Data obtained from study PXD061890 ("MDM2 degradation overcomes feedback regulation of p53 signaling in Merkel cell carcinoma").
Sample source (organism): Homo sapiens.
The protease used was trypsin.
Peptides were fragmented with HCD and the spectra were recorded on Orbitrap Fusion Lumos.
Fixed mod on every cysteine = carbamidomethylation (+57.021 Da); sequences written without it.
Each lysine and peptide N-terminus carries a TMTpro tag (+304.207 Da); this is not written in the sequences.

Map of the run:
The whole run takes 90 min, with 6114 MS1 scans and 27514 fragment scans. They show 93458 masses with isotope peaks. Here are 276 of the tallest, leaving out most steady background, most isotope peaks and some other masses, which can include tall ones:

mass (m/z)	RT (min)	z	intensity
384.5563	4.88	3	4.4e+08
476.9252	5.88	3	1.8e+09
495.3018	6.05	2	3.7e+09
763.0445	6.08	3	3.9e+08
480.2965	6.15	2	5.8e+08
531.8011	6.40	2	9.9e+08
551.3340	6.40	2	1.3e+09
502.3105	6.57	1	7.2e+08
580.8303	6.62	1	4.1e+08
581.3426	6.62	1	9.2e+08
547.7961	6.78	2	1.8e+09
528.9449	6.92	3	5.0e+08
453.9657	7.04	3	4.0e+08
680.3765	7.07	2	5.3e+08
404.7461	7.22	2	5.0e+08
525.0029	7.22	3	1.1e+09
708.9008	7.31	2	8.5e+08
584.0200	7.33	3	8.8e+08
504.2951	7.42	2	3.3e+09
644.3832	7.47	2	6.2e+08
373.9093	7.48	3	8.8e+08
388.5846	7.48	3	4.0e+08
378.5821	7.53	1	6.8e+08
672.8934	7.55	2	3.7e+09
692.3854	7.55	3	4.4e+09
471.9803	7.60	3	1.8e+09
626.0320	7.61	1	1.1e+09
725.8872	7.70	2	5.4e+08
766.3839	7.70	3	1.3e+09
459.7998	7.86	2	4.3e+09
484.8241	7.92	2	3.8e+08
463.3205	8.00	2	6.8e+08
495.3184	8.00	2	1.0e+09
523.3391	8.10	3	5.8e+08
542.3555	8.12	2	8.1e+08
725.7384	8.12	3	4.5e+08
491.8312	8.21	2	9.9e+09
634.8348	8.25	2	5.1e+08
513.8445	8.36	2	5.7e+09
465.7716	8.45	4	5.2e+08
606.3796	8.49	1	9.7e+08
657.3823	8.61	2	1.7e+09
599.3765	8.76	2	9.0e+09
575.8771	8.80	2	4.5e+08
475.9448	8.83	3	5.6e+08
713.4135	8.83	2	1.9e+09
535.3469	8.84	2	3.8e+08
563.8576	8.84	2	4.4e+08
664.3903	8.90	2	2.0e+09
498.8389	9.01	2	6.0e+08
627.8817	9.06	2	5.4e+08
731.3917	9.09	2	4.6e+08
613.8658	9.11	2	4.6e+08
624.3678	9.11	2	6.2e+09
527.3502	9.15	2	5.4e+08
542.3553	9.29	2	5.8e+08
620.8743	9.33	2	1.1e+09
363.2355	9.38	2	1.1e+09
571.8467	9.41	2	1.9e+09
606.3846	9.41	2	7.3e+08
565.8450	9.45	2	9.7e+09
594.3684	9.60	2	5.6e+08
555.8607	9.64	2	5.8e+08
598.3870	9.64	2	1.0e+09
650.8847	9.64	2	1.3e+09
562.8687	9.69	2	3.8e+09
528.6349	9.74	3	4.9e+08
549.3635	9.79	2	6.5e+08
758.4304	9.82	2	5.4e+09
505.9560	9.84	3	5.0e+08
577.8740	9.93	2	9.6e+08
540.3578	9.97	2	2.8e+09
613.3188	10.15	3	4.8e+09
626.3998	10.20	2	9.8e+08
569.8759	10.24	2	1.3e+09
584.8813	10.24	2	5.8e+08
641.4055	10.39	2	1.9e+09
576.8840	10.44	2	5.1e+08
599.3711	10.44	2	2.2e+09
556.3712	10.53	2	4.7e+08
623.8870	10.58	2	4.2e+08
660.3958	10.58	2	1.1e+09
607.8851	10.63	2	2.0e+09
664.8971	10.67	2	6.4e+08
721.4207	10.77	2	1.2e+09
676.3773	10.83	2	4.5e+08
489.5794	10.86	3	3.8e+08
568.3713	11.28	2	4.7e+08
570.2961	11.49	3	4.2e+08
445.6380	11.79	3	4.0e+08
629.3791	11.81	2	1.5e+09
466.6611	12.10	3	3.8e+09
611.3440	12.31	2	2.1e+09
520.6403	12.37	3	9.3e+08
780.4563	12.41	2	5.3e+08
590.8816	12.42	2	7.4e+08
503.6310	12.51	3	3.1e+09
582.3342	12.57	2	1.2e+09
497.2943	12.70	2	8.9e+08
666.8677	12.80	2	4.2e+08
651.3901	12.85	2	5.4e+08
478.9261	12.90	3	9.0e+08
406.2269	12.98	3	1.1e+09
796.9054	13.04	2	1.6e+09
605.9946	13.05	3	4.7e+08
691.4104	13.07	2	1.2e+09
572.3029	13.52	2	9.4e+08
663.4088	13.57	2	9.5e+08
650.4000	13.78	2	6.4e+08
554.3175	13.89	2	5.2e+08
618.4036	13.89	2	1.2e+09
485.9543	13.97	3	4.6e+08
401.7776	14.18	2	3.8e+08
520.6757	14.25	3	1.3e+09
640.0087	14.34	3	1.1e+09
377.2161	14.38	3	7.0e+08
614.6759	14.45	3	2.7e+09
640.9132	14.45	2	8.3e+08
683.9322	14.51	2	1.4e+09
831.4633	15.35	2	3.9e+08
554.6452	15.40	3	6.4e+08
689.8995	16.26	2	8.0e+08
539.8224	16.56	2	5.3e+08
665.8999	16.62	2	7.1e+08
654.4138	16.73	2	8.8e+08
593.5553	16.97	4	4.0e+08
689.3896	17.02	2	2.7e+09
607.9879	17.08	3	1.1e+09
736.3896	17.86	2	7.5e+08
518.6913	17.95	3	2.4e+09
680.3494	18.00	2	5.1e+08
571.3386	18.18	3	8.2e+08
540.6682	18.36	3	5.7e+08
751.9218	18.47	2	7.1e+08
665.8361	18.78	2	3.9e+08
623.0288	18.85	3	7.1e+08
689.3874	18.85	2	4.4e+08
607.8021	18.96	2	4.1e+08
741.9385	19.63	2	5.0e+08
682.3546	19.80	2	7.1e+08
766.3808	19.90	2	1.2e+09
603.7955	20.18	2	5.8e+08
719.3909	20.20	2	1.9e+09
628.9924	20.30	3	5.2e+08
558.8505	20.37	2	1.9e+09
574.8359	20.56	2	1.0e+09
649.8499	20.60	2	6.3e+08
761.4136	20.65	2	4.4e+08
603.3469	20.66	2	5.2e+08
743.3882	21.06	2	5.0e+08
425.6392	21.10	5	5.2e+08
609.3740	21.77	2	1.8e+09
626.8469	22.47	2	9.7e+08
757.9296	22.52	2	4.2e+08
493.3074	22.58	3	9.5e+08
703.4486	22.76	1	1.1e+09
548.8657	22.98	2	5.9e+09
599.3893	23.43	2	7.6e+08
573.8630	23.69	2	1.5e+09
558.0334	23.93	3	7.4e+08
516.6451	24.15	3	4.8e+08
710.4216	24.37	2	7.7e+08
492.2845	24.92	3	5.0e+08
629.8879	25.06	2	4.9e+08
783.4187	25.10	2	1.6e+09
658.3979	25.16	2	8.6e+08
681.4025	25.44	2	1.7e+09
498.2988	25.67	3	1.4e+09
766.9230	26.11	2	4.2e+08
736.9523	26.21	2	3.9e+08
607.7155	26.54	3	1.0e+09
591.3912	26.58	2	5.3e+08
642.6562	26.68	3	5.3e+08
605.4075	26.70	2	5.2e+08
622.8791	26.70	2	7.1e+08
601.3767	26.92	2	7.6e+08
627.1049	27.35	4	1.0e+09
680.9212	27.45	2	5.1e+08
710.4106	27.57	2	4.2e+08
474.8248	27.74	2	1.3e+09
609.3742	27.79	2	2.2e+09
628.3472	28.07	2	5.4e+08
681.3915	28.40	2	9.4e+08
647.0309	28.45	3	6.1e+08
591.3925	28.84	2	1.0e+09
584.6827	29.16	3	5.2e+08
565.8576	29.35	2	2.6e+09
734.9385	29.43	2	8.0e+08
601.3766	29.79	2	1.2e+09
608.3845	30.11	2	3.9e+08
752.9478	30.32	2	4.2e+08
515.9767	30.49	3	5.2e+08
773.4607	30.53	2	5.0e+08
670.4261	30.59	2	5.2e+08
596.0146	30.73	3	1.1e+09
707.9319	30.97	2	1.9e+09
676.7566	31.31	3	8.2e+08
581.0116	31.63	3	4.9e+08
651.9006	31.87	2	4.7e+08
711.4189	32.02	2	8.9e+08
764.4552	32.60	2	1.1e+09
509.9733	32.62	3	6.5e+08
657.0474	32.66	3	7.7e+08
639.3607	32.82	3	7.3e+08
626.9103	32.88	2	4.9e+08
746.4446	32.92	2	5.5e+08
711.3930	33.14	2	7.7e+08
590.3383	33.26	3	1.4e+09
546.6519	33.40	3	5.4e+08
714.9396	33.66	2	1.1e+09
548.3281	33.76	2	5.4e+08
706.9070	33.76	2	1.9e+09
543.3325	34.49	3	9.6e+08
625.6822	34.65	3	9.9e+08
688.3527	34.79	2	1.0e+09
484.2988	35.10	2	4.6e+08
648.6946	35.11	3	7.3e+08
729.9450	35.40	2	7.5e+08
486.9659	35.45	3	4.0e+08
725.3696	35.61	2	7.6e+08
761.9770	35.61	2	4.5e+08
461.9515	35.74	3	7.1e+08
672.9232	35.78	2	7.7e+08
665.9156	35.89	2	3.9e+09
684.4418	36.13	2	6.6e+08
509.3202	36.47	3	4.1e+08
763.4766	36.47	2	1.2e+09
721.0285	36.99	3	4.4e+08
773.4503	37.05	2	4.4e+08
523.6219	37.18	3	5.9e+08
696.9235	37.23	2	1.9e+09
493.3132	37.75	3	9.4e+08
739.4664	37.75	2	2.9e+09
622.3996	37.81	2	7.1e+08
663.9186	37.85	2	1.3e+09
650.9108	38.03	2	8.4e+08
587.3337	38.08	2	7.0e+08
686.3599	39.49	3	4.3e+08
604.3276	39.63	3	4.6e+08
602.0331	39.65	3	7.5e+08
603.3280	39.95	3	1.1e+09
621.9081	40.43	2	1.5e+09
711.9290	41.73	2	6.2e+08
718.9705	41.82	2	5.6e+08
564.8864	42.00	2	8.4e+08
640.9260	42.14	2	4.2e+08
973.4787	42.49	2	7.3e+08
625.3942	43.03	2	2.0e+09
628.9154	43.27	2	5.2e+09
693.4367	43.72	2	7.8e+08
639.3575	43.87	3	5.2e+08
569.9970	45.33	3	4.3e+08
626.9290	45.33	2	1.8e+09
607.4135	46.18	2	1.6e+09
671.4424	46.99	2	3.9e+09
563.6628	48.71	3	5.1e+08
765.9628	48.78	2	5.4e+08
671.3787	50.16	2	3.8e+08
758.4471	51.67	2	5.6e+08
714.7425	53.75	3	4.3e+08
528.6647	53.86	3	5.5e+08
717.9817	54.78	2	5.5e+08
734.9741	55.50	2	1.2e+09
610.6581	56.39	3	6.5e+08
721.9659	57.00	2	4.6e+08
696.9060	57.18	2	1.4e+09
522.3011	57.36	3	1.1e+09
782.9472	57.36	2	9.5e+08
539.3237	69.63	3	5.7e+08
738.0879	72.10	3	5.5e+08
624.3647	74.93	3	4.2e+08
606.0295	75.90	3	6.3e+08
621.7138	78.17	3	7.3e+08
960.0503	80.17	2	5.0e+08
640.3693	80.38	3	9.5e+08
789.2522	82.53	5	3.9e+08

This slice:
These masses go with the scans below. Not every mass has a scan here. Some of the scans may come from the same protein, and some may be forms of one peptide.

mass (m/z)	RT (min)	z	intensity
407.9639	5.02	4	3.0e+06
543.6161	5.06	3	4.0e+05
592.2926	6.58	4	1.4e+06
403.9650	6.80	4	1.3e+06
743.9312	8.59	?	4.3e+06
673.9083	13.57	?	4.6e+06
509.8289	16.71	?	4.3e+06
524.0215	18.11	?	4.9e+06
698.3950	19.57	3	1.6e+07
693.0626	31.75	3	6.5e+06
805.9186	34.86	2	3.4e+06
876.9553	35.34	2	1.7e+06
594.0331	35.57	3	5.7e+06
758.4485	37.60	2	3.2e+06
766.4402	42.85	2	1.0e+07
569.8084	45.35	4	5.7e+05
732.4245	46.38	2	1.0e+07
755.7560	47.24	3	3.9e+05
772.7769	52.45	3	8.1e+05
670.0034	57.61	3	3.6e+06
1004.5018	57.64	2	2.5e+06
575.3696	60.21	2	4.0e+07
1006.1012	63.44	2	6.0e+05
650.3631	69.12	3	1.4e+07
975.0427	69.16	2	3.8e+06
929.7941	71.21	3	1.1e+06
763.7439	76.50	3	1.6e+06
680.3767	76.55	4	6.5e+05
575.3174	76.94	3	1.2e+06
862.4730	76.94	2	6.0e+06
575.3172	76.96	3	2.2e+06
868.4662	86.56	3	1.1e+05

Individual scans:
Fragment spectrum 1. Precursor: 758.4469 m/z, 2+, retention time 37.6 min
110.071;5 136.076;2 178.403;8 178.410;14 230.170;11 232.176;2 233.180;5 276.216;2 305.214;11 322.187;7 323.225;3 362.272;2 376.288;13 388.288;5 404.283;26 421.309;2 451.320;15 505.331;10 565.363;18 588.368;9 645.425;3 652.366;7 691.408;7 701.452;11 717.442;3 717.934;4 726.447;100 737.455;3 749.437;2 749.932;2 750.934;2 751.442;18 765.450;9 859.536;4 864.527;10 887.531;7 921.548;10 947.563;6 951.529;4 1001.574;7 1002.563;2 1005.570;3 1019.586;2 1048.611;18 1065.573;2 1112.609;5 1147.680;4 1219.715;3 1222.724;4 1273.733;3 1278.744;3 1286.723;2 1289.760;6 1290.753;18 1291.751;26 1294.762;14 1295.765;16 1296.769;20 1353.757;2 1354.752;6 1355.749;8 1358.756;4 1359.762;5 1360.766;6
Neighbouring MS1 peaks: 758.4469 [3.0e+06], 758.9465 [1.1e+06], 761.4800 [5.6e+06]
Peaks accounted for: [(451.320, "y1"), (565.363, "y2"), (751.442, "y3"), (864.527, "y4"), (1112.609, "y6"), (404.283, "b1"), (505.331, "b2"), (652.366, "b3"), (765.450, "b4"), (951.529, "b5"), (1065.573, "b6"), (947.563, "y5-64"), (1048.611, "y6-64"), (588.368, "b3-64"), (701.452, "b4-64"), (887.531, "b5-64"), (1001.574, "b6-64"), (376.288, "a1"), (737.455, "a4"), (726.447, "prec-64^2+"), (749.437, "prec-18^2+"), (749.932, "prec-17^2+"), (305.214, "cleaved tag")]
Interpretation: VTM[+15.9949]LWNK
Estimated confidence: secure
Could also be: -
Protein: Eukaryotic translation initiation factor 2A (EIF2A, Q9BY44)

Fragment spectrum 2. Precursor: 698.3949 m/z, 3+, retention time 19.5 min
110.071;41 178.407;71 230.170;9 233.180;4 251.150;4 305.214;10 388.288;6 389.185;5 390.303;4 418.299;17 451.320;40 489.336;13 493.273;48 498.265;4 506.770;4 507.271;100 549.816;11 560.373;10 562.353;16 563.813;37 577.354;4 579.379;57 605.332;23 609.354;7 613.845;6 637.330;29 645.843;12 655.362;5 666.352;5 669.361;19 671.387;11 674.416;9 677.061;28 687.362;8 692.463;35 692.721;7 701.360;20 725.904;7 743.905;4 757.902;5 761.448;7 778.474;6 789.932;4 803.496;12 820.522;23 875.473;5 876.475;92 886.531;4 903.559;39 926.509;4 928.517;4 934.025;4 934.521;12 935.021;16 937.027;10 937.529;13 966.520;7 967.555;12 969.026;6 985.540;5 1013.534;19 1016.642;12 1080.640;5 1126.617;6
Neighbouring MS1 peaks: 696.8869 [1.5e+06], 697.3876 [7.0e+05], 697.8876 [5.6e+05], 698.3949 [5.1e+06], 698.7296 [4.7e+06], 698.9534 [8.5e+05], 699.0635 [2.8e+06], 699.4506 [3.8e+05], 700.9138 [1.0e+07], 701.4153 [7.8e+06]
Peaks accounted for: [(451.320, "y1"), (579.379, "y2"), (692.463, "y3"), (820.522, "y4"), (967.555, "y5"), (1080.640, "y6"), (609.354, "y7^2+"), (418.299, "b1"), (489.336, "b2"), (560.373, "b3"), (674.416, "b4"), (761.448, "b5"), (876.475, "b6"), (1013.534, "b7"), (507.271, "b7^2+"), (1126.617, "b8"), (563.813, "b8^2+"), (637.330, "b9^2+"), (701.360, "b10^2+"), (757.902, "b11^2+"), (562.353, "y2-17"), (803.496, "y4-17"), (903.559, "y5-64"), (1016.642, "y6-64"), (577.354, "y7-64^2+"), (498.265, "b7-18^2+"), (390.303, "a1"), (985.540, "a7"), (677.061, "prec-64^3+"), (692.721, "prec-17^3+"), (251.150, "int HL"), (389.185, "int LM[+15.9949]Q"), (110.071, "imm. H"), (305.214, "cleaved tag")]
Interpretation: LAANSDHLM[+15.9949]QIQK
Estimated confidence: secure
Could also be: -
Protein: Integrator complex subunit 13 (INTS13, Q9NVM9)

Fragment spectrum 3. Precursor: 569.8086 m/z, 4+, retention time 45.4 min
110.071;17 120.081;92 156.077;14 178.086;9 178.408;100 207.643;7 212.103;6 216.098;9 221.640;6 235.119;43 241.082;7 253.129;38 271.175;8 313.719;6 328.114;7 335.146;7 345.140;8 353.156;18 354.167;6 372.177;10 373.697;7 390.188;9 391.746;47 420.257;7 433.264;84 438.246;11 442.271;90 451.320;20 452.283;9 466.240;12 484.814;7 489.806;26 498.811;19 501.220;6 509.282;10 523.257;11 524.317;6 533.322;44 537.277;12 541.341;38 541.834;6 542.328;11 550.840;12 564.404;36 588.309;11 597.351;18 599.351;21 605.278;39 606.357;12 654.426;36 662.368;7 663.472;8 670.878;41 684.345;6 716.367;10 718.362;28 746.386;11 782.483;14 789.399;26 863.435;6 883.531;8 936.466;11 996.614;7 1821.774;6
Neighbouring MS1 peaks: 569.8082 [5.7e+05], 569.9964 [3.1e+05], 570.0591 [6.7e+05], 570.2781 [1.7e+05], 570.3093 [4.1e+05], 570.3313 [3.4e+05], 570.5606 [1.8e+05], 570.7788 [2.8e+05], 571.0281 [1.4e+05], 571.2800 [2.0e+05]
Peaks accounted for: [(156.077, "y1"), (253.129, "y2"), (390.188, "y3"), (605.278, "y5"), (718.362, "y6"), (789.399, "y7"), (936.466, "y8"), (442.271, "b1"), (221.640, "b1^2+"), (541.341, "b2"), (271.175, "b2^2+"), (654.426, "b3"), (782.483, "b4"), (391.746, "b4^2+"), (883.531, "b5"), (996.614, "b6"), (498.811, "b6^2+"), (542.328, "b7^2+"), (606.357, "b8^2+"), (670.878, "b9^2+"), (235.119, "y2-18"), (372.177, "y3-18"), (501.220, "y4-17"), (433.264, "b5-18^2+"), (489.806, "b6-18^2+"), (533.322, "b7-18^2+"), (597.351, "b8-18^2+"), (662.368, "b9-17^2+"), (216.098, "int SQ"), (335.146, "int SQH-18"), (345.140, "int SQE"), (353.156, "int SQH"), (466.240, "int LSQH"), (110.071, "imm. H"), (120.081, "imm. F")]
Interpretation: HVIQTLSQEFALSQHPH
Estimated confidence: secure
Could also be: -
Protein: Protein VAC14 homolog (VAC14, Q08AM6)

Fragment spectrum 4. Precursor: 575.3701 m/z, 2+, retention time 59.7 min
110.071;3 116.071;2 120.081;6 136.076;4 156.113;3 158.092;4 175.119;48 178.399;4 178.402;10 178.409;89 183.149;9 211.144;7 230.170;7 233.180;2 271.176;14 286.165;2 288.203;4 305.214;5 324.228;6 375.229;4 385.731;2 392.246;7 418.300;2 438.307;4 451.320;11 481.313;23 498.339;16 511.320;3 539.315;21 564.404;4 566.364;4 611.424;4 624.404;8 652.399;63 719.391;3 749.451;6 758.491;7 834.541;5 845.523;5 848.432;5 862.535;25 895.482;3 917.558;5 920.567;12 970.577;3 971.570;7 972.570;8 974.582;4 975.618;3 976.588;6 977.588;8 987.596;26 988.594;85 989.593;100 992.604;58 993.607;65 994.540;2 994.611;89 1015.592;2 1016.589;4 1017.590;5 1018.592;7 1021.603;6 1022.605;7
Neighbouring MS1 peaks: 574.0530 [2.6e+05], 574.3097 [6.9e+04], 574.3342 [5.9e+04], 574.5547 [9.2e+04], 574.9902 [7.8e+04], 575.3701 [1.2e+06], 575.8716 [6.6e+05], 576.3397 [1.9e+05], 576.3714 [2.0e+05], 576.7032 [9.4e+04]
Peaks accounted for: [(175.119, "y1"), (288.203, "y2"), (498.339, "y4"), (611.424, "y5"), (758.491, "y6"), (392.246, "b1"), (539.315, "b2"), (652.399, "b3"), (749.451, "b4"), (862.535, "b5"), (975.618, "b6"), (158.092, "y1-17"), (271.176, "y2-17"), (481.313, "y4-17"), (511.320, "a2"), (624.404, "a3"), (834.541, "a5"), (566.364, "prec-18^2+"), (324.228, "int IPL"), (120.081, "imm. F"), (305.214, "cleaved tag")]
Interpretation: SFIPLLR
Estimated confidence: uncertain
Could also be: SFLPLIR [outside chance]; SFLPILR [outside chance]
The sequence fits with Ile and with Leu.
Protein: Protein VAC14 homolog (VAC14, Q08AM6) (or a close relative)

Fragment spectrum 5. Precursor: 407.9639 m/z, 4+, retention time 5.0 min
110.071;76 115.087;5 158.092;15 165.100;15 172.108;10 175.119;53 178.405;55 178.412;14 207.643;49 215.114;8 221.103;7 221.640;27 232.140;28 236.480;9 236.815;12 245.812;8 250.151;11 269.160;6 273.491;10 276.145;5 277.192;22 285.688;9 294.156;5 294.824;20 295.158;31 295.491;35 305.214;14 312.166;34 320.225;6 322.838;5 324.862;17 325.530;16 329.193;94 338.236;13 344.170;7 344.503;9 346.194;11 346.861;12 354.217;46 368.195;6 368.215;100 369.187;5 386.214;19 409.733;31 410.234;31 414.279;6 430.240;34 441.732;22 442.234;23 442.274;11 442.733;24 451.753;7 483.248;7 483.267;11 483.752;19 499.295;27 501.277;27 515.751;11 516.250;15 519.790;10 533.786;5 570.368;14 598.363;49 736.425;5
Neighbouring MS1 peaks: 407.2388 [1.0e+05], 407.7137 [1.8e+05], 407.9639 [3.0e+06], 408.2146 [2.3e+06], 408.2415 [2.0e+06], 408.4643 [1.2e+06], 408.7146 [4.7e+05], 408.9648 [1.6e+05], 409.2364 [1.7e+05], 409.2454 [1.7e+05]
Peaks accounted for: [(175.119, "y1"), (232.140, "y2"), (329.193, "y3"), (165.100, "y3^2+"), (430.240, "y4"), (501.277, "y5"), (442.274, "b1"), (221.640, "b1^2+"), (499.295, "b2"), (250.151, "b2^2+"), (598.363, "b3"), (368.215, "b4^2+"), (245.812, "b4^3+"), (441.732, "b5^2+"), (294.824, "b5^3+"), (158.092, "y1-17"), (215.114, "y2-17"), (312.166, "y3-17"), (483.267, "y5-18"), (414.279, "a1"), (570.368, "a3"), (294.156, "int GVH"), (110.071, "imm. H"), (305.214, "cleaved tag"), (442.234, "b5^2+ isotope"), (442.733, "b5^2+ 2nd isotope")]
Interpretation: HGVHM[+15.9949]M[+15.9949]VATPGR
Estimated confidence: secure
Could also be: -
Protein: Probable ATP-dependent RNA helicase DDX41 (DDX41, Q9UJV9)

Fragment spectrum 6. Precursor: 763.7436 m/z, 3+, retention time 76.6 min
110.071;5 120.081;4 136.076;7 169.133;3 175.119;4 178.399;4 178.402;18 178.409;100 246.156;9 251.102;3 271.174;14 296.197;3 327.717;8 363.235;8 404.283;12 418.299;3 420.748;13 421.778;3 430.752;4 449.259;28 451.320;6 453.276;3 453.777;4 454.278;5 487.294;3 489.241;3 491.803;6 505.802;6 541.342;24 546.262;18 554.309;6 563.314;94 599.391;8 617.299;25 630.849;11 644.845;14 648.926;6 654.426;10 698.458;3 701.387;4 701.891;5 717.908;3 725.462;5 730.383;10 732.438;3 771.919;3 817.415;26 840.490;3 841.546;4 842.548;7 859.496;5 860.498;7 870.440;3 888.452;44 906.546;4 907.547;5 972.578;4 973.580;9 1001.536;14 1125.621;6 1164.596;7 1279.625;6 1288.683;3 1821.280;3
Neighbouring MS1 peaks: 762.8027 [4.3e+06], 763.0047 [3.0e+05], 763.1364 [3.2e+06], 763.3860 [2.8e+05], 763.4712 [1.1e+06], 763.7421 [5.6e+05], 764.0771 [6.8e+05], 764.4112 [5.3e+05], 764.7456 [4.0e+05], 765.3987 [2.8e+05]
Peaks accounted for: [(175.119, "y1"), (246.156, "y2"), (489.241, "y5"), (546.262, "y6"), (617.299, "y7"), (730.383, "y8"), (817.415, "y9"), (888.452, "y10"), (1001.536, "y11"), (1164.596, "y12"), (1279.625, "y13"), (404.283, "b1"), (541.342, "b2"), (271.174, "b2^2+"), (654.426, "b3"), (327.717, "b3^2+"), (725.462, "b4"), (363.235, "b4^2+"), (840.490, "b5"), (420.748, "b5^2+"), (449.259, "b6^2+"), (505.802, "b7^2+"), (1125.621, "b8"), (563.314, "b8^2+"), (1288.683, "b9"), (644.845, "b9^2+"), (701.387, "b10^2+"), (870.440, "y10-18"), (554.309, "b8-18^2+"), (110.071, "imm. H"), (136.076, "imm. Y"), (701.891, "b10^2+ isotope")]
Interpretation: VHIADGLDYIASLAGGGEAR
Estimated confidence: secure
Could also be: -
Protein: eEF1A lysine and N-terminal methyltransferase (METTL13, Q8N6R0)

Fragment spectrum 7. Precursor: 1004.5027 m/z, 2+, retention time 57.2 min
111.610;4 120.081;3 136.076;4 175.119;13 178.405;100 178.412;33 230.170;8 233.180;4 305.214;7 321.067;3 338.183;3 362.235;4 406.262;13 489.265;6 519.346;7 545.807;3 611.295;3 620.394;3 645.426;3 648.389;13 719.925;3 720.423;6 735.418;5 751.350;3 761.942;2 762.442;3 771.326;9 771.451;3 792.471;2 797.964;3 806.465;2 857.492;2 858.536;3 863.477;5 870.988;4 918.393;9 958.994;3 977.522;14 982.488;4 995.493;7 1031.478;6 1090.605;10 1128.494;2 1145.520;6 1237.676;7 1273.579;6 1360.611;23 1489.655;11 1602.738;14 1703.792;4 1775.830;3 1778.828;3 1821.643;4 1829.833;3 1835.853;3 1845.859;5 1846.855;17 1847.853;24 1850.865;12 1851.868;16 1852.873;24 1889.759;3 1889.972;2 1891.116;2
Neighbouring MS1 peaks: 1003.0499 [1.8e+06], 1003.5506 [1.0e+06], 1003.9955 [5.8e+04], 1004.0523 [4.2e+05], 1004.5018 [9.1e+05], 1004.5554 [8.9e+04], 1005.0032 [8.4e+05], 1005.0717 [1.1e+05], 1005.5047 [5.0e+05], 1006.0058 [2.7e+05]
Peaks accounted for: [(175.119, "y1"), (338.183, "y2"), (611.295, "y4"), (771.326, "y5"), (918.393, "y6"), (1031.478, "y7"), (1145.520, "y8"), (1273.579, "y9"), (1360.611, "y10"), (1489.655, "y11"), (1602.738, "y12"), (406.262, "b1"), (519.346, "b2"), (648.389, "b3"), (735.418, "b4"), (863.477, "b5"), (977.522, "b6"), (1090.605, "b7"), (1237.676, "b8"), (1128.494, "y8-17"), (620.394, "a3"), (995.493, "prec-18^2+"), (120.081, "imm. F"), (136.076, "imm. Y"), (305.214, "cleaved tag")]
Interpretation: TLESQNLFCCLYR
Estimated confidence: secure
Could also be: -
Protein: Protein VAC14 homolog (VAC14, Q08AM6)

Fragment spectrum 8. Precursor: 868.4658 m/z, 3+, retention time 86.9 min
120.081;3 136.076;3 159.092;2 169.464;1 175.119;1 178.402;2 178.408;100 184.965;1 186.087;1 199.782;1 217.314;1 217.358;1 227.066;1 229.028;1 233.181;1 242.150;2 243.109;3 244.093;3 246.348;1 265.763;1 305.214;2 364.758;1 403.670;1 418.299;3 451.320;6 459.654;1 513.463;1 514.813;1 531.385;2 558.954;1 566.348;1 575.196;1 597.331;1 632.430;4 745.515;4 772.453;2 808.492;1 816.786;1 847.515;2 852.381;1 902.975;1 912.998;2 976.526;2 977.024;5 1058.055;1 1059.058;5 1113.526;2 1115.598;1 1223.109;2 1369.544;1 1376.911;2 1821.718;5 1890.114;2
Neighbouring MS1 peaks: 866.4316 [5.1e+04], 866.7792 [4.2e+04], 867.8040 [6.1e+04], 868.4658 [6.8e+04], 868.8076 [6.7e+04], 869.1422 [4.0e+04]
Peaks accounted for: none
Interpretation: no confident match

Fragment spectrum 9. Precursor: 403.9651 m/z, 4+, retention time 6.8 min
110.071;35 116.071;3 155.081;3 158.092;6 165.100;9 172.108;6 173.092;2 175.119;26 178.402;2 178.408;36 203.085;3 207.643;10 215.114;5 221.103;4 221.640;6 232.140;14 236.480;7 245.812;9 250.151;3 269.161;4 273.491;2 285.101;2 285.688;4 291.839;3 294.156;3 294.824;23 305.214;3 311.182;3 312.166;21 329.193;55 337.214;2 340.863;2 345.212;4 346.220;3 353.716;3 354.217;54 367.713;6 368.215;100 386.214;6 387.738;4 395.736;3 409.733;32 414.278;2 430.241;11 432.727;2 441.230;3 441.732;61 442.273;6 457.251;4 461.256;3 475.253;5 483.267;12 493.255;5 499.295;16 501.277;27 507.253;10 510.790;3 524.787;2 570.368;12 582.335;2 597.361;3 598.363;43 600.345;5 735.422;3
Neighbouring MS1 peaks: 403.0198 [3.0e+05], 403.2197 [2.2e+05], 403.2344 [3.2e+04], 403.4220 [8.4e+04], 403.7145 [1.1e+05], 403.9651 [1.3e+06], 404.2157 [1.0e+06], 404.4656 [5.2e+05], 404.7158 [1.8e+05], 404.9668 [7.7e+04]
Against scan 5, this peptide measures about 16.00 Da lighter. Shared peaks include that scan's b5^2+, b5^3+, y1, y2, y3, y3^2+, y4 and y5.
Peaks accounted for: [(175.119, "y1"), (232.140, "y2"), (329.193, "y3"), (165.100, "y3^2+"), (430.241, "y4"), (501.277, "y5"), (600.345, "y6"), (442.273, "b1"), (221.640, "b1^2+"), (499.295, "b2"), (250.151, "b2^2+"), (598.363, "b3"), (735.422, "b4"), (368.215, "b4^2+"), (245.812, "b4^3+"), (441.732, "b5^2+"), (294.824, "b5^3+"), (507.253, "b6^2+"), (158.092, "y1-17"), (215.114, "y2-17"), (311.182, "y3-18"), (312.166, "y3-17"), (483.267, "y5-18"), (582.335, "y6-18"), (432.727, "b5-18^2+"), (414.278, "a1"), (570.368, "a3"), (155.081, "int PG"), (173.092, "int AT"), (285.101, "int HM[+15.9949]"), (294.156, "int GVH"), (110.071, "imm. H"), (305.214, "cleaved tag")]
Interpretation: HGVHM[+15.9949]MVATPGR
Estimated confidence: probable
Could also be: -
Protein: Probable ATP-dependent RNA helicase DDX41 (DDX41, Q9UJV9)

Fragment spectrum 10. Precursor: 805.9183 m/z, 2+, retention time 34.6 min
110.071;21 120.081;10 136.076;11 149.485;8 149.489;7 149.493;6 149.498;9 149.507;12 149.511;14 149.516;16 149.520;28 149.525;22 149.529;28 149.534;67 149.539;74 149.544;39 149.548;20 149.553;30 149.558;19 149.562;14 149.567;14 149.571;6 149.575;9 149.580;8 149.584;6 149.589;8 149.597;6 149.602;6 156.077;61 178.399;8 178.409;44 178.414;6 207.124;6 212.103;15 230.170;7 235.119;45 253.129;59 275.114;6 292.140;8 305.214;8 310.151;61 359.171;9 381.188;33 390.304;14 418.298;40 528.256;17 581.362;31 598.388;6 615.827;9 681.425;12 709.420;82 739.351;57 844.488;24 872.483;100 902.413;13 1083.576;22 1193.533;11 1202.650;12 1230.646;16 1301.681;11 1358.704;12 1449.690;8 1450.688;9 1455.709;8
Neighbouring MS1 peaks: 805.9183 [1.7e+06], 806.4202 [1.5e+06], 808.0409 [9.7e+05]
Peaks accounted for: [(156.077, "y1"), (253.129, "y2"), (310.151, "y3"), (381.188, "y4"), (528.256, "y5"), (739.351, "y7"), (902.413, "y8"), (1193.533, "y10"), (418.298, "b1"), (581.362, "b2"), (709.420, "b3"), (872.483, "b4"), (1083.576, "b6"), (1230.646, "b7"), (1301.681, "b8"), (1358.704, "b9"), (235.119, "y2-18"), (292.140, "y3-18"), (390.304, "a1"), (681.425, "a3"), (844.488, "a4"), (1202.650, "a7"), (212.103, "int PN"), (359.171, "int PNF"), (110.071, "imm. H"), (120.081, "imm. F"), (136.076, "imm. Y"), (305.214, "cleaved tag")]
Interpretation: LYQYPNFAGPH
Estimated confidence: secure
Could also be: -
Protein: Eukaryotic translation initiation factor 2A (EIF2A, Q9BY44)

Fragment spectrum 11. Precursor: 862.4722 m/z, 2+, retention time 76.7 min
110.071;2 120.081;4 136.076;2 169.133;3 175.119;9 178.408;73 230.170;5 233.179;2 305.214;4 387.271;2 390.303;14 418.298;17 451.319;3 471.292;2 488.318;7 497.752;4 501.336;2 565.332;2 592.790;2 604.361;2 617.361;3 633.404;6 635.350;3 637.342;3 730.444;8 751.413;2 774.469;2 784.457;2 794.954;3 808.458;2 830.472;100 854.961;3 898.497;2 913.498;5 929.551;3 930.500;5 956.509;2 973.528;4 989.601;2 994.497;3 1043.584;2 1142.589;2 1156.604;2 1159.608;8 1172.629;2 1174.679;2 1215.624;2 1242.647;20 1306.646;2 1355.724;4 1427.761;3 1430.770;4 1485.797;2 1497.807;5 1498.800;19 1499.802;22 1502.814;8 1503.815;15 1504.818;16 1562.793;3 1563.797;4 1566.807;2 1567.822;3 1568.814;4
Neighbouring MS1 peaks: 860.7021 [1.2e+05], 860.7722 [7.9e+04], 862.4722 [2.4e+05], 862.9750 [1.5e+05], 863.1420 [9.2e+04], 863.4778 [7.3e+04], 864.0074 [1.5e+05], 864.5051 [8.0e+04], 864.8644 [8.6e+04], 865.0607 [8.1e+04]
Peaks accounted for: [(175.119, "y1"), (387.271, "y3"), (488.318, "y4"), (617.361, "y5"), (730.444, "y6"), (973.528, "y8"), (1159.608, "y9"), (1306.646, "y10"), (418.298, "b1"), (565.332, "b2"), (751.413, "b3"), (994.497, "b5"), (471.292, "y4-17"), (956.509, "y8-17"), (1142.589, "y9-17"), (1242.647, "y10-64"), (501.336, "b2-64"), (930.500, "b5-64"), (1043.584, "b6-64"), (1172.629, "b7-64"), (390.303, "a1"), (830.472, "prec-64^2+"), (305.214, "cleaved tag")]
Interpretation: IM[+15.9949]WNELETLVR
Estimated confidence: secure
Could also be: -
Protein: Integrator complex subunit 13 (INTS13, Q9NVM9)

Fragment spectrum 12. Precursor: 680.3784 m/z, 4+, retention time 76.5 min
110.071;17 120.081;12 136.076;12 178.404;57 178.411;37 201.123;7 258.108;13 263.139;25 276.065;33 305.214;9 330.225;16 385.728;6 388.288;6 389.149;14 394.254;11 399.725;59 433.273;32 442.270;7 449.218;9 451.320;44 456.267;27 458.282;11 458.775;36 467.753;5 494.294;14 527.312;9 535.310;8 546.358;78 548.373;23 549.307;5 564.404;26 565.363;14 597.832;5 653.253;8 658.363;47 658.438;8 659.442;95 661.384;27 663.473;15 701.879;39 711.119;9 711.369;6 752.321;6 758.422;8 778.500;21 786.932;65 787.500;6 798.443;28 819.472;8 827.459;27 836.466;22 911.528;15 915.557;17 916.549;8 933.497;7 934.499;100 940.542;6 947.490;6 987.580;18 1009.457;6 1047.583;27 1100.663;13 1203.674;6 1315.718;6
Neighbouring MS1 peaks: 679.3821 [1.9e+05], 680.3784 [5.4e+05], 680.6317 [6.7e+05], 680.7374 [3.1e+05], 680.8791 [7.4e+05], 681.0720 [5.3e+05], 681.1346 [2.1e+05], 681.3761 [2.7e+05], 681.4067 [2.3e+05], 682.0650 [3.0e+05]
Peaks accounted for: [(451.320, "y1"), (564.404, "y2"), (663.473, "y3"), (778.500, "y4"), (915.557, "y5"), (458.282, "y5^2+"), (1315.718, "y9"), (658.363, "y9^2+"), (701.879, "y10^2+"), (758.422, "y11^2+"), (786.932, "y12^2+"), (836.466, "y13^2+"), (433.273, "b1"), (546.358, "b2"), (659.442, "b3"), (819.472, "b4"), (934.499, "b5"), (1047.583, "b6"), (1203.674, "b8"), (827.459, "y13-18^2+"), (201.123, "int IS"), (276.065, "int CD"), (389.149, "int LCD"), (653.253, "int PSSEHD"), (110.071, "imm. H"), (305.214, "cleaved tag")]
Interpretation: QLLCDLVGISPSSEHDVLK
Estimated confidence: secure
Could also be: -
Protein: Alpha-aminoadipic semialdehyde synthase, mitochondrial (AASS, Q9UDR5)

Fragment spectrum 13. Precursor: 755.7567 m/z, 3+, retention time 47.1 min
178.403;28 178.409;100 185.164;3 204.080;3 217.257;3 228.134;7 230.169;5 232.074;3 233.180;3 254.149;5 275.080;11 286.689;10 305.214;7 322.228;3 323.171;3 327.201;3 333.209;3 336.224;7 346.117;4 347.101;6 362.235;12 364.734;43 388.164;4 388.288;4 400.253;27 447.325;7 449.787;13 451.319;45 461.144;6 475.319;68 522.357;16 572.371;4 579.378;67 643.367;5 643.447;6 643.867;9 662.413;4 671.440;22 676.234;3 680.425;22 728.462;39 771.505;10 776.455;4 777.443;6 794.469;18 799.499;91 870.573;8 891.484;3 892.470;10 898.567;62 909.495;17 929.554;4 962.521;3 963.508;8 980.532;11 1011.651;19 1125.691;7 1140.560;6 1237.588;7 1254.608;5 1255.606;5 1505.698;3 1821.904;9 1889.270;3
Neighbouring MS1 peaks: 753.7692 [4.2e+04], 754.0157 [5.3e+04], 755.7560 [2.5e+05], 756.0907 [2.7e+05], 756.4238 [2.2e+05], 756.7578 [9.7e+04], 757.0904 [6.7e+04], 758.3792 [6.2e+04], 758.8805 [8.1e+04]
Peaks accounted for: [(451.319, "y1"), (522.357, "y2"), (579.378, "y3"), (680.425, "y4"), (794.469, "y5"), (909.495, "y6"), (980.532, "y7"), (1140.560, "y8"), (1254.608, "y9"), (362.235, "b1"), (475.319, "b2"), (572.371, "b3"), (671.440, "b4"), (728.462, "b5"), (799.499, "b6"), (898.567, "b7"), (1011.651, "b8"), (1125.691, "b9"), (662.413, "y4-18"), (776.455, "y5-18"), (777.443, "y5-17"), (891.484, "y6-18"), (892.470, "y6-17"), (962.521, "y7-18"), (963.508, "y7-17"), (1237.588, "y9-17"), (447.325, "a2"), (643.447, "a4"), (771.505, "a6"), (870.573, "a7"), (204.080, "int CA-28"), (228.134, "int IN"), (232.074, "int CA"), (254.149, "int PVG"), (275.080, "int NC"), (327.201, "int VIN"), (346.117, "int NCA"), (347.101, "int CAD"), (388.164, "int INC"), (461.144, "int NCAD"), (305.214, "cleaved tag"), (1255.606, "y9 isotope")]
Interpretation: GLPVGAVINCADNTGAK
Estimated confidence: secure
Could also be: -
Protein: Large ribosomal subunit protein uL14 (RPL23, P62829)

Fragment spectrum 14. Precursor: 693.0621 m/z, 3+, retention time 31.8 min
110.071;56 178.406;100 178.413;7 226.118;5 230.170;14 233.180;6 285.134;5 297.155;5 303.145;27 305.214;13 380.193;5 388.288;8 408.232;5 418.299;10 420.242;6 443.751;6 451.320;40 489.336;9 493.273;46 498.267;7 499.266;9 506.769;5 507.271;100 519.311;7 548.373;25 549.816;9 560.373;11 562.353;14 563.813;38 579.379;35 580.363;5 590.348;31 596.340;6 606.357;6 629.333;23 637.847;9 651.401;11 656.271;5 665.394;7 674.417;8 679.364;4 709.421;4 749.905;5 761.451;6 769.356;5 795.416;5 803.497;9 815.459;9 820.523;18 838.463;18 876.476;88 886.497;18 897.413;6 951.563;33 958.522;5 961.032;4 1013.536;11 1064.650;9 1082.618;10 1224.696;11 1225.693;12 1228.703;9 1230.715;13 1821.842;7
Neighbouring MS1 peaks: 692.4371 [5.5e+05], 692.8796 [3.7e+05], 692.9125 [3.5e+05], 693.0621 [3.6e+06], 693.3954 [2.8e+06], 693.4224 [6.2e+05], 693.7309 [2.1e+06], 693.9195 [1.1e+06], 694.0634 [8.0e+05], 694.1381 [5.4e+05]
Compared with scan 2, the neutral mass is about 16.00 Da lighter. Recurring here: that scan's b5, b6, b7, b7^2+, b8^2+, y1, y2 and y4. Shifted by that mass, divided by the ion's charge: scan 2's b9^2+ to 629.333, b11^2+ to 749.905, y5 to 951.563, y6 to 1064.650.
Peaks accounted for: [(451.320, "y1"), (579.379, "y2"), (820.523, "y4"), (951.563, "y5"), (1064.650, "y6"), (418.299, "b1"), (489.336, "b2"), (560.373, "b3"), (674.417, "b4"), (761.451, "b5"), (876.476, "b6"), (1013.536, "b7"), (507.271, "b7^2+"), (563.813, "b8^2+"), (629.333, "b9^2+"), (749.905, "b11^2+"), (562.353, "y2-17"), (803.497, "y4-17"), (498.267, "b7-18^2+"), (110.071, "imm. H"), (305.214, "cleaved tag")]
Interpretation: LAANSDHLMQIQK
Estimated confidence: secure
Could also be: -
Protein: Integrator complex subunit 13 (INTS13, Q9NVM9)

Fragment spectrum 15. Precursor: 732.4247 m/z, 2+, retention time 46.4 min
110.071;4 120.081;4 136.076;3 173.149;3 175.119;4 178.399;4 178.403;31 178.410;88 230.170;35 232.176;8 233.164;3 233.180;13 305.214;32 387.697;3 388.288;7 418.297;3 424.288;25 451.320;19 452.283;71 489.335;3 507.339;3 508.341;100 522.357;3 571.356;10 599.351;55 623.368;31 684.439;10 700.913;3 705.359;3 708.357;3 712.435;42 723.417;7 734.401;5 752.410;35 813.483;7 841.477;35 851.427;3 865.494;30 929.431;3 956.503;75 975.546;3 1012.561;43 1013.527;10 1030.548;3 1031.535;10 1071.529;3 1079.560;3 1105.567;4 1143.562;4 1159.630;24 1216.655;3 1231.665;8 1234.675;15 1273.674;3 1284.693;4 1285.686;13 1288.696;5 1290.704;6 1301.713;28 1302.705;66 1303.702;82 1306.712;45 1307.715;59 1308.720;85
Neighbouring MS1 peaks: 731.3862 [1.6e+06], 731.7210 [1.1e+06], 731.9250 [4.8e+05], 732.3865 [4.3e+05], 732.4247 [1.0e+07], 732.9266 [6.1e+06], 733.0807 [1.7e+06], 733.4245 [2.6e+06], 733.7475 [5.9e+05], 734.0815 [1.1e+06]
Peaks accounted for: [(451.320, "y1"), (508.341, "y2"), (623.368, "y3"), (752.410, "y4"), (865.494, "y5"), (1012.561, "y6"), (452.283, "b1"), (599.351, "b2"), (712.435, "b3"), (841.477, "b4"), (956.503, "b5"), (1013.527, "b6"), (734.401, "y4-18"), (424.288, "a1"), (571.356, "a2"), (684.439, "a3"), (813.483, "a4"), (723.417, "prec-18^2+"), (120.081, "imm. F"), (305.214, "cleaved tag")]
Interpretation: FFLEN[+0.9840]GK
Estimated confidence: secure
Could also be: -
Protein: Synaptic vesicle glycoprotein 2A (SV2A, Q7L0J3)

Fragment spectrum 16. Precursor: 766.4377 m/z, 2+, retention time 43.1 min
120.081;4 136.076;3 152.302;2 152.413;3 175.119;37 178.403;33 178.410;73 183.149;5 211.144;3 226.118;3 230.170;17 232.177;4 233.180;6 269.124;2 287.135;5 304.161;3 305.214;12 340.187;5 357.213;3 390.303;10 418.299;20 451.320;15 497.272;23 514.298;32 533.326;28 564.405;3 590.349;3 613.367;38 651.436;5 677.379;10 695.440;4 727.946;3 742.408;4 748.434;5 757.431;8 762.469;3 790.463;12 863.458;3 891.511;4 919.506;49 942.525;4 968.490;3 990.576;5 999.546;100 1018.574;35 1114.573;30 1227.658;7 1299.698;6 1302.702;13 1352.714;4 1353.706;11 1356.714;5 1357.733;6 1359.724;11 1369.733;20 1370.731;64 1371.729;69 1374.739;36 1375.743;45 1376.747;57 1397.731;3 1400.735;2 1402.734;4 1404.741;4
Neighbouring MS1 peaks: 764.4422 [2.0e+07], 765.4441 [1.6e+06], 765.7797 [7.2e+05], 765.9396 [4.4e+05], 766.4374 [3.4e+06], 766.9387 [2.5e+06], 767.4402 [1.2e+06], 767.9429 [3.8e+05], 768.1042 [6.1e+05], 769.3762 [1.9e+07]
Peaks accounted for: [(175.119, "y1"), (304.161, "y2"), (514.298, "y4"), (613.367, "y5"), (742.408, "y6"), (942.525, "y8"), (999.546, "y9"), (1114.573, "y10"), (418.299, "b1"), (533.326, "b2"), (590.349, "b3"), (677.379, "b4"), (790.463, "b5"), (919.506, "b6"), (1018.574, "b7"), (287.135, "y2-17"), (497.272, "y4-17"), (390.303, "a1"), (762.469, "a5"), (891.511, "a6"), (990.576, "a7"), (757.431, "prec-18^2+"), (183.149, "int PL-28"), (211.144, "int PL"), (340.187, "int PLE"), (305.214, "cleaved tag")]
Interpretation: IDGSLEVPLER
Estimated confidence: secure
Could also be: -
Protein: Integrator complex subunit 13 (INTS13, Q9NVM9)

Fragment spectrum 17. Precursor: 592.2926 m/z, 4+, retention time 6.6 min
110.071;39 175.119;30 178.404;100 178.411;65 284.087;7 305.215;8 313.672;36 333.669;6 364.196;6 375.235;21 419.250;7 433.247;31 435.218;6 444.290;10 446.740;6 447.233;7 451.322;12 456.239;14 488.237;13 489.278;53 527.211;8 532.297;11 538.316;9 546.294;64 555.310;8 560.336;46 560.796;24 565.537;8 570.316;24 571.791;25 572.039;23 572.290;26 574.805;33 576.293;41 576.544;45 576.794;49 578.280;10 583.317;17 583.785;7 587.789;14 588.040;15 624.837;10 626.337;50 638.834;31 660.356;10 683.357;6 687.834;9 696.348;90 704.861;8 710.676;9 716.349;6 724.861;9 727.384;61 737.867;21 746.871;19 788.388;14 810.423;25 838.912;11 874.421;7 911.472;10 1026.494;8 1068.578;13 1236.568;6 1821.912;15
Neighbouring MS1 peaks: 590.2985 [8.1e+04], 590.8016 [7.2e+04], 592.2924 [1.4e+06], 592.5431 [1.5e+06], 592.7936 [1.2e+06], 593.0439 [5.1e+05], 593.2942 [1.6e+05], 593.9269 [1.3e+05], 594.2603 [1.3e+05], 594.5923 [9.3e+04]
Peaks accounted for: [(175.119, "y1"), (375.235, "y3"), (489.278, "y4"), (626.337, "y5"), (313.672, "y5^2+"), (727.384, "y6"), (364.196, "y6^2+"), (874.421, "y7"), (488.237, "y8^2+"), (433.247, "b5^2+"), (546.294, "b7^2+"), (574.805, "b8^2+"), (638.834, "b9^2+"), (696.348, "b10^2+"), (746.871, "b11^2+"), (810.423, "y7-64"), (911.472, "y8-64"), (456.239, "y8-64^2+"), (1026.494, "y9-64"), (687.834, "b10-17^2+"), (737.867, "b11-18^2+"), (576.293, "prec-64^4+"), (587.789, "prec-18^4+"), (588.040, "prec-17^4+"), (527.211, "int PEGQD"), (110.071, "imm. H"), (305.215, "cleaved tag"), (576.544, "prec-64^4+ isotope"), (576.794, "prec-64^4+ 2nd isotope")]
Interpretation: RPYGSPEGQDTM[+15.9949]THNSLR
Estimated confidence: secure
Could also be: -
Protein: Polypeptide N-acetylgalactosaminyltransferase 11 (GALNT11, Q8NCW6)

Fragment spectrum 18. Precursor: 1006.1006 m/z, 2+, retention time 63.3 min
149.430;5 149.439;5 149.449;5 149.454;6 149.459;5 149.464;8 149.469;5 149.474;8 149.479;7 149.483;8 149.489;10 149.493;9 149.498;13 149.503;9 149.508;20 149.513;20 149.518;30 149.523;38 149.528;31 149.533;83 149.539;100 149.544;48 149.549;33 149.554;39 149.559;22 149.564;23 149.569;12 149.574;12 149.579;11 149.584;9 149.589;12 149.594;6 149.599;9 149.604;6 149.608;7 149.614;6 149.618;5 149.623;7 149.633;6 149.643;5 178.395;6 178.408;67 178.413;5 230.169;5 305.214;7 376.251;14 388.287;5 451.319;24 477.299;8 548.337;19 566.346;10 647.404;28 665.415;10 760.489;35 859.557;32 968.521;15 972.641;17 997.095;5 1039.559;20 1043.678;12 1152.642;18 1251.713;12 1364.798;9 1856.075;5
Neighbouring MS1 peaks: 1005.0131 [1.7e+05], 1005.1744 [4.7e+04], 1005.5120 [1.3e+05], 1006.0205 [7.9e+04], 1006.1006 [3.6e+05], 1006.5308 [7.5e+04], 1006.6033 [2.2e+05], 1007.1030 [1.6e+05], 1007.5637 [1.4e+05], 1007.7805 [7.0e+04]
Peaks accounted for: [(451.319, "y1"), (566.346, "y2"), (665.415, "y3"), (968.521, "y6"), (1039.559, "y7"), (1152.642, "y8"), (1251.713, "y9"), (1364.798, "y10"), (376.251, "b1"), (477.299, "b2"), (548.337, "b3"), (647.404, "b4"), (760.489, "b5"), (859.557, "b6"), (972.641, "b7"), (1043.678, "b8"), (997.095, "prec-18^2+"), (305.214, "cleaved tag")]
Interpretation: ATAVLVIASTDVDK
Estimated confidence: secure
Could also be: -
Protein: Eukaryotic translation initiation factor 2A (EIF2A, Q9BY44)

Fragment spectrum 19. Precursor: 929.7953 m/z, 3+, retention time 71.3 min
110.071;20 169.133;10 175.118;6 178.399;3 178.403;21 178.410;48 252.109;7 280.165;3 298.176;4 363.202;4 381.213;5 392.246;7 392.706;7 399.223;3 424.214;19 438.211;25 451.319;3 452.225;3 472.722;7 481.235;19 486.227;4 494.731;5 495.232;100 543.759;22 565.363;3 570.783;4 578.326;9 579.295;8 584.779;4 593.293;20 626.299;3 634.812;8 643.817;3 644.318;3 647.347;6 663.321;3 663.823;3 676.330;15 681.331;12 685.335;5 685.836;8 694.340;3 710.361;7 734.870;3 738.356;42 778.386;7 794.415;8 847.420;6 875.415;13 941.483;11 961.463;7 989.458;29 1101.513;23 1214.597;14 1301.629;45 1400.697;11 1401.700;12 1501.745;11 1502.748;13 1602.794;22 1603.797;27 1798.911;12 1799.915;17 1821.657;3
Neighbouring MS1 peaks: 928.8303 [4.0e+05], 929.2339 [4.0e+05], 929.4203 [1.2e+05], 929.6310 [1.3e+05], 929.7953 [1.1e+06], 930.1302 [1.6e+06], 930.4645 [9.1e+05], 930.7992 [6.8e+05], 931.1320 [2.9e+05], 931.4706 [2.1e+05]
Peaks accounted for: [(175.118, "y1"), (452.225, "y3"), (681.331, "y5"), (794.415, "y6"), (941.483, "y7"), (1101.513, "y8"), (1214.597, "y9"), (1301.629, "y10"), (1400.697, "y11"), (1501.745, "y12"), (1602.794, "y13"), (1798.911, "y15"), (392.246, "b1"), (578.326, "b2"), (738.356, "b3"), (875.415, "b4"), (438.211, "b4^2+"), (989.458, "b5"), (495.232, "b5^2+"), (543.759, "b6^2+"), (593.293, "b7^2+"), (643.817, "b8^2+"), (694.340, "b9^2+"), (663.321, "y5-18"), (486.227, "b5-18^2+"), (584.779, "b7-17^2+"), (634.812, "b8-18^2+"), (685.335, "b9-18^2+"), (734.870, "b10-18^2+"), (778.386, "b11-18^2+"), (710.361, "a3"), (847.420, "a4"), (961.463, "a5"), (252.109, "int HN"), (280.165, "int PVT-18"), (298.176, "int PVT"), (399.223, "int PVTT"), (110.071, "imm. H"), (644.318, "b8^2+ isotope"), (685.836, "b9-18^2+ isotope"), (1401.700, "y11 isotope"), (1502.748, "y12 isotope"), (1603.797, "y13 isotope"), (1799.915, "y15 isotope")]
Interpretation: SWCHNPVTTVSLCFLTQNYR
Estimated confidence: secure
Could also be: -
Protein: Protein VAC14 homolog (VAC14, Q08AM6)

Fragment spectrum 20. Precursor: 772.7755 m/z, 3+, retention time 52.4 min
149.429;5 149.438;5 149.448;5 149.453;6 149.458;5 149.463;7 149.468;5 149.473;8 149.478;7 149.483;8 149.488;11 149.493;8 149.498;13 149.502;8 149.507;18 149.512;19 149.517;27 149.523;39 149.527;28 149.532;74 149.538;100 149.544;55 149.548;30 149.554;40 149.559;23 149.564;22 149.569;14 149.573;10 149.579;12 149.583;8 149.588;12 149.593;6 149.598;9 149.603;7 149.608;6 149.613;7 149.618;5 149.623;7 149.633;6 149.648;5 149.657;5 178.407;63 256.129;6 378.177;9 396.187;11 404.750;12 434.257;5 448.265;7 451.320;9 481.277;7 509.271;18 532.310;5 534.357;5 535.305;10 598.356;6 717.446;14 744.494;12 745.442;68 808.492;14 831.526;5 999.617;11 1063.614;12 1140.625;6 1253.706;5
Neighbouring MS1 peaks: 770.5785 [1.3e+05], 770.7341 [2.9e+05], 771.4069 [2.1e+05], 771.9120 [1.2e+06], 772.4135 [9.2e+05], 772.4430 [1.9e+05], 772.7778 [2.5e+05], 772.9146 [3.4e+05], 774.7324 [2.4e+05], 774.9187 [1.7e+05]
Peaks accounted for: [(451.320, "y1"), (598.356, "y2"), (808.492, "y4"), (404.750, "y4^2+"), (448.265, "y5^2+"), (1063.614, "y7"), (532.310, "y7^2+"), (434.257, "b1"), (535.305, "b2"), (745.442, "b4"), (1140.625, "b8"), (1253.706, "b9"), (534.357, "y2-64"), (744.494, "y4-64"), (831.526, "y5-64"), (999.617, "y7-64"), (717.446, "a4")]
Interpretation: ETPLPPSNLPASPLM[+15.9949]K
Estimated confidence: secure
Could also be: -
Protein: E3 ubiquitin-protein ligase TRIM13 (TRIM13, O60858)

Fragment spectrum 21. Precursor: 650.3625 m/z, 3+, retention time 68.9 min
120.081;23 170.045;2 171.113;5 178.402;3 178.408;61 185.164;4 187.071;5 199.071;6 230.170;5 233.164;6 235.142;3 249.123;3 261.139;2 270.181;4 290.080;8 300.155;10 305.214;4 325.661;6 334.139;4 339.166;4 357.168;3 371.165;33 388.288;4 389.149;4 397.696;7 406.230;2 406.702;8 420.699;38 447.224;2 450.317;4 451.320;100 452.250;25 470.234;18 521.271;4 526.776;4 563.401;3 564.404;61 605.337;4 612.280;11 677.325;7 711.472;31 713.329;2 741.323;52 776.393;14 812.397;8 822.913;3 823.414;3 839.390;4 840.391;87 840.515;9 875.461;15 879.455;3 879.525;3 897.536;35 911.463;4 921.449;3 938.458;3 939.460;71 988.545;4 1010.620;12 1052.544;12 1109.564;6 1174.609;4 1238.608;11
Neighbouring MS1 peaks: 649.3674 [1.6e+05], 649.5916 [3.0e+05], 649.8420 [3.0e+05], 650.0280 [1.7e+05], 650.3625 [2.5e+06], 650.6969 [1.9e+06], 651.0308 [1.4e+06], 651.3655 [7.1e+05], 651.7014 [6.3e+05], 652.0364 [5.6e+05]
Peaks accounted for: [(451.320, "y1"), (564.404, "y2"), (711.472, "y3"), (840.515, "y4"), (897.536, "y5"), (1010.620, "y6"), (452.250, "b1"), (612.280, "b2"), (741.323, "b3"), (840.391, "b4"), (939.460, "b5"), (1052.544, "b6"), (1109.564, "b7"), (1238.608, "b8"), (879.525, "y5-18"), (677.325, "b3-64"), (776.393, "b4-64"), (875.461, "b5-64"), (921.449, "b5-18"), (988.545, "b6-64"), (1174.609, "b8-64"), (713.329, "a3"), (812.397, "a4"), (911.463, "a5"), (171.113, "int LG"), (187.071, "int GE"), (270.181, "int VLG"), (290.080, "int CE"), (300.155, "int LGE"), (334.139, "int GEF"), (389.149, "int CEV"), (447.224, "int LGEF"), (120.081, "imm. F"), (305.214, "cleaved tag")]
Interpretation: M[+15.9949]CEVVLGEFLK
Estimated confidence: secure
Could also be: -
Protein: Protein VAC14 homolog (VAC14, Q08AM6)

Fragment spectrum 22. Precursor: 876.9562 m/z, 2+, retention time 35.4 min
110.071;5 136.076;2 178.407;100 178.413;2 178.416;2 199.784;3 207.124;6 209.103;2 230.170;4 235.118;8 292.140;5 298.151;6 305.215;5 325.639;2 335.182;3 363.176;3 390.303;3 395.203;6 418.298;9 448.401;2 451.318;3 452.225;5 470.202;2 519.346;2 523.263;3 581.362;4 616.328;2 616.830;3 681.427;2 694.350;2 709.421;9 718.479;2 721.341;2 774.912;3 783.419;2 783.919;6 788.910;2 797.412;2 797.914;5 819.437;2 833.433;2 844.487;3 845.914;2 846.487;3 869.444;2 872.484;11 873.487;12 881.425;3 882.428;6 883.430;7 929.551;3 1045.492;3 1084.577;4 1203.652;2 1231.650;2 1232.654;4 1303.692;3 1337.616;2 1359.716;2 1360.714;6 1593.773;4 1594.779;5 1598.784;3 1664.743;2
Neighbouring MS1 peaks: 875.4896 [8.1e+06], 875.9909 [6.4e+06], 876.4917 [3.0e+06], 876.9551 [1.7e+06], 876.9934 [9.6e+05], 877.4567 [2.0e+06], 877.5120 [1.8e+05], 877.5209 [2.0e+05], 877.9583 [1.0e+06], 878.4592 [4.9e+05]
Compared with scan 10, this peptide measures about 142.08 Da heavier. Shared peaks include scan 10's b1, b2, b3 and b4. Moved by the same mass: scan 10's y1 to 298.151 (y3 here), y2 to 395.203 (y4 here), y3 to 452.225 (y5 here), y4 to 523.263 (y6 here), y7 to 881.425 (y9 here).
Peaks accounted for: [(298.151, "y3"), (395.203, "y4"), (452.225, "y5"), (523.263, "y6"), (881.425, "y9"), (418.298, "b1"), (581.362, "b2"), (709.421, "b3"), (872.484, "b4"), (390.303, "a1"), (681.427, "a3"), (844.487, "a4"), (292.140, "int GPH"), (363.176, "int AGPH"), (110.071, "imm. H"), (136.076, "imm. Y"), (305.215, "cleaved tag"), (873.487, "b4 isotope")]
Interpretation: LYQYPNFAGPHAA
Estimated confidence: secure
Could also be: -
Protein: Eukaryotic translation initiation factor 2A (EIF2A, Q9BY44)

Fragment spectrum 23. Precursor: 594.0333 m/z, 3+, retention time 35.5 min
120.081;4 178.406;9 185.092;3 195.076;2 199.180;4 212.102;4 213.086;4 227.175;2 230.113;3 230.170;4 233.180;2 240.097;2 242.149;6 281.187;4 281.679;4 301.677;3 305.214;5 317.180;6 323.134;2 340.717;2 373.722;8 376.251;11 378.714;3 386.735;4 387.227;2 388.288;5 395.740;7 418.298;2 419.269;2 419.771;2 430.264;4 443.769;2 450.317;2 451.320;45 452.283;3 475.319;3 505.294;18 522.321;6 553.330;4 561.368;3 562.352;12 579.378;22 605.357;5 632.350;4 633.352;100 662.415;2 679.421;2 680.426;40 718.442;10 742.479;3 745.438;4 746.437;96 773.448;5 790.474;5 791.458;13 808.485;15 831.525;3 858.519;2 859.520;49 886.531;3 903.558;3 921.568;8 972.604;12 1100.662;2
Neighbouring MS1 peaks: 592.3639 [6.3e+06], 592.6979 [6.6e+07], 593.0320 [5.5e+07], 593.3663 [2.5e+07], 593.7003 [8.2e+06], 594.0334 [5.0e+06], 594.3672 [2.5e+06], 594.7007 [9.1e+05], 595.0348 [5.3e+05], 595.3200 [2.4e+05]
Peaks accounted for: [(451.320, "y1"), (579.378, "y2"), (680.426, "y3"), (340.717, "y3^2+"), (808.485, "y4"), (921.568, "y5"), (376.251, "b1"), (505.294, "b2"), (633.352, "b3"), (746.437, "b4"), (859.520, "b5"), (972.604, "b6"), (1100.662, "b7"), (561.368, "y2-18"), (562.352, "y2-17"), (281.679, "y2-17^2+"), (662.415, "y3-18"), (790.474, "y4-18"), (791.458, "y4-17"), (395.740, "y4-18^2+"), (903.558, "y5-18"), (452.283, "y5-18^2+"), (605.357, "a3"), (718.442, "a4"), (831.525, "a5"), (199.180, "int IL-28"), (212.102, "int QT-18"), (227.175, "int IL"), (230.113, "int QT"), (242.149, "int QI"), (305.214, "cleaved tag")]
Interpretation: AEQILLQTQK
Estimated confidence: secure
Could also be: -
Protein: Isoform 6 of Zinc finger protein 638 (ZNF638, Q14966-6)

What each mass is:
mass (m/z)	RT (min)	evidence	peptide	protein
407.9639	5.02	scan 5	HGVHM[+15.9949]M[+15.9949]VATPGR	DDX41
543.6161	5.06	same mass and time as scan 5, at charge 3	HGVHM[+15.9949]M[+15.9949]VATPGR	DDX41
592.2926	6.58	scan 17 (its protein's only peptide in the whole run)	RPYGSPEGQDTM[+15.9949]THNSLR	GALNT11 (rests on one peptide)
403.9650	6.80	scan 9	HGVHM[+15.9949]MVATPGR	DDX41
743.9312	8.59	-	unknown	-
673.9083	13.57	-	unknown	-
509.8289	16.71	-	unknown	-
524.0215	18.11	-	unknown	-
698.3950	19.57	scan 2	LAANSDHLM[+15.9949]QIQK	INTS13
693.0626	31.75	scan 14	LAANSDHLMQIQK	INTS13
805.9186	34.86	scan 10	LYQYPNFAGPH	EIF2A
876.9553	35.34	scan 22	LYQYPNFAGPHAA	EIF2A
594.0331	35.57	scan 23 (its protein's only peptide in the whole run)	AEQILLQTQK	ZNF638 (rests on one peptide)
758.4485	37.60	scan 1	VTM[+15.9949]LWNK	EIF2A
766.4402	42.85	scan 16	IDGSLEVPLER	INTS13
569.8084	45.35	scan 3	HVIQTLSQEFALSQHPH	VAC14
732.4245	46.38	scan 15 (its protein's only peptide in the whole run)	FFLEN[+0.9840]GK	SV2A (rests on one peptide)
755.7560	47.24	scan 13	GLPVGAVINCADNTGAK	RPL23
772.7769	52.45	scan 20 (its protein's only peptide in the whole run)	ETPLPPSNLPASPLM[+15.9949]K	TRIM13 (rests on one peptide)
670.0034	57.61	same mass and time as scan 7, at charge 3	TLESQNLFCCLYR	VAC14
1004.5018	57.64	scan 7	TLESQNLFCCLYR	VAC14
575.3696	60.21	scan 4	SFIPLLR (I or L uncertain)	VAC14 (or a close relative)
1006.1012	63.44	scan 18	ATAVLVIASTDVDK	EIF2A
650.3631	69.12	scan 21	M[+15.9949]CEVVLGEFLK	VAC14
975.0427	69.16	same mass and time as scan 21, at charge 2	M[+15.9949]CEVVLGEFLK	VAC14
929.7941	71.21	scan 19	SWCHNPVTTVSLCFLTQNYR	VAC14
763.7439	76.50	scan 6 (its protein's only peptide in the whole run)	VHIADGLDYIASLAGGGEAR	METTL13 (rests on one peptide)
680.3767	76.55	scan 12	QLLCDLVGISPSSEHDVLK	AASS
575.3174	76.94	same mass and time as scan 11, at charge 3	IM[+15.9949]WNELETLVR	INTS13
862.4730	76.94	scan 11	IM[+15.9949]WNELETLVR	INTS13
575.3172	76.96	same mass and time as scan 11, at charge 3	IM[+15.9949]WNELETLVR	INTS13
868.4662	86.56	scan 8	unknown	-

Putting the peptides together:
- Scans 1, 10, 18 and 22: 4 peptides of Eukaryotic translation initiation factor 2A (EIF2A, Q9BY44). These scans cover residues 200-212, 224-230 and 232-245 of its 585 residues.
- Scans 2, 11, 14 and 16: 3 peptides of Integrator complex subunit 13 (INTS13, Q9NVM9). These scans cover residues 189-201, 437-447 and 531-541 of its 706 residues.
- Scans 3, 4, 7, 19 and 21: 5 peptides of Protein VAC14 homolog (VAC14, Q08AM6). These scans cover residues 51-67, 175-181, 235-245 and 611-643 of its 782 residues. 1 of the peptides could also come from a close relative.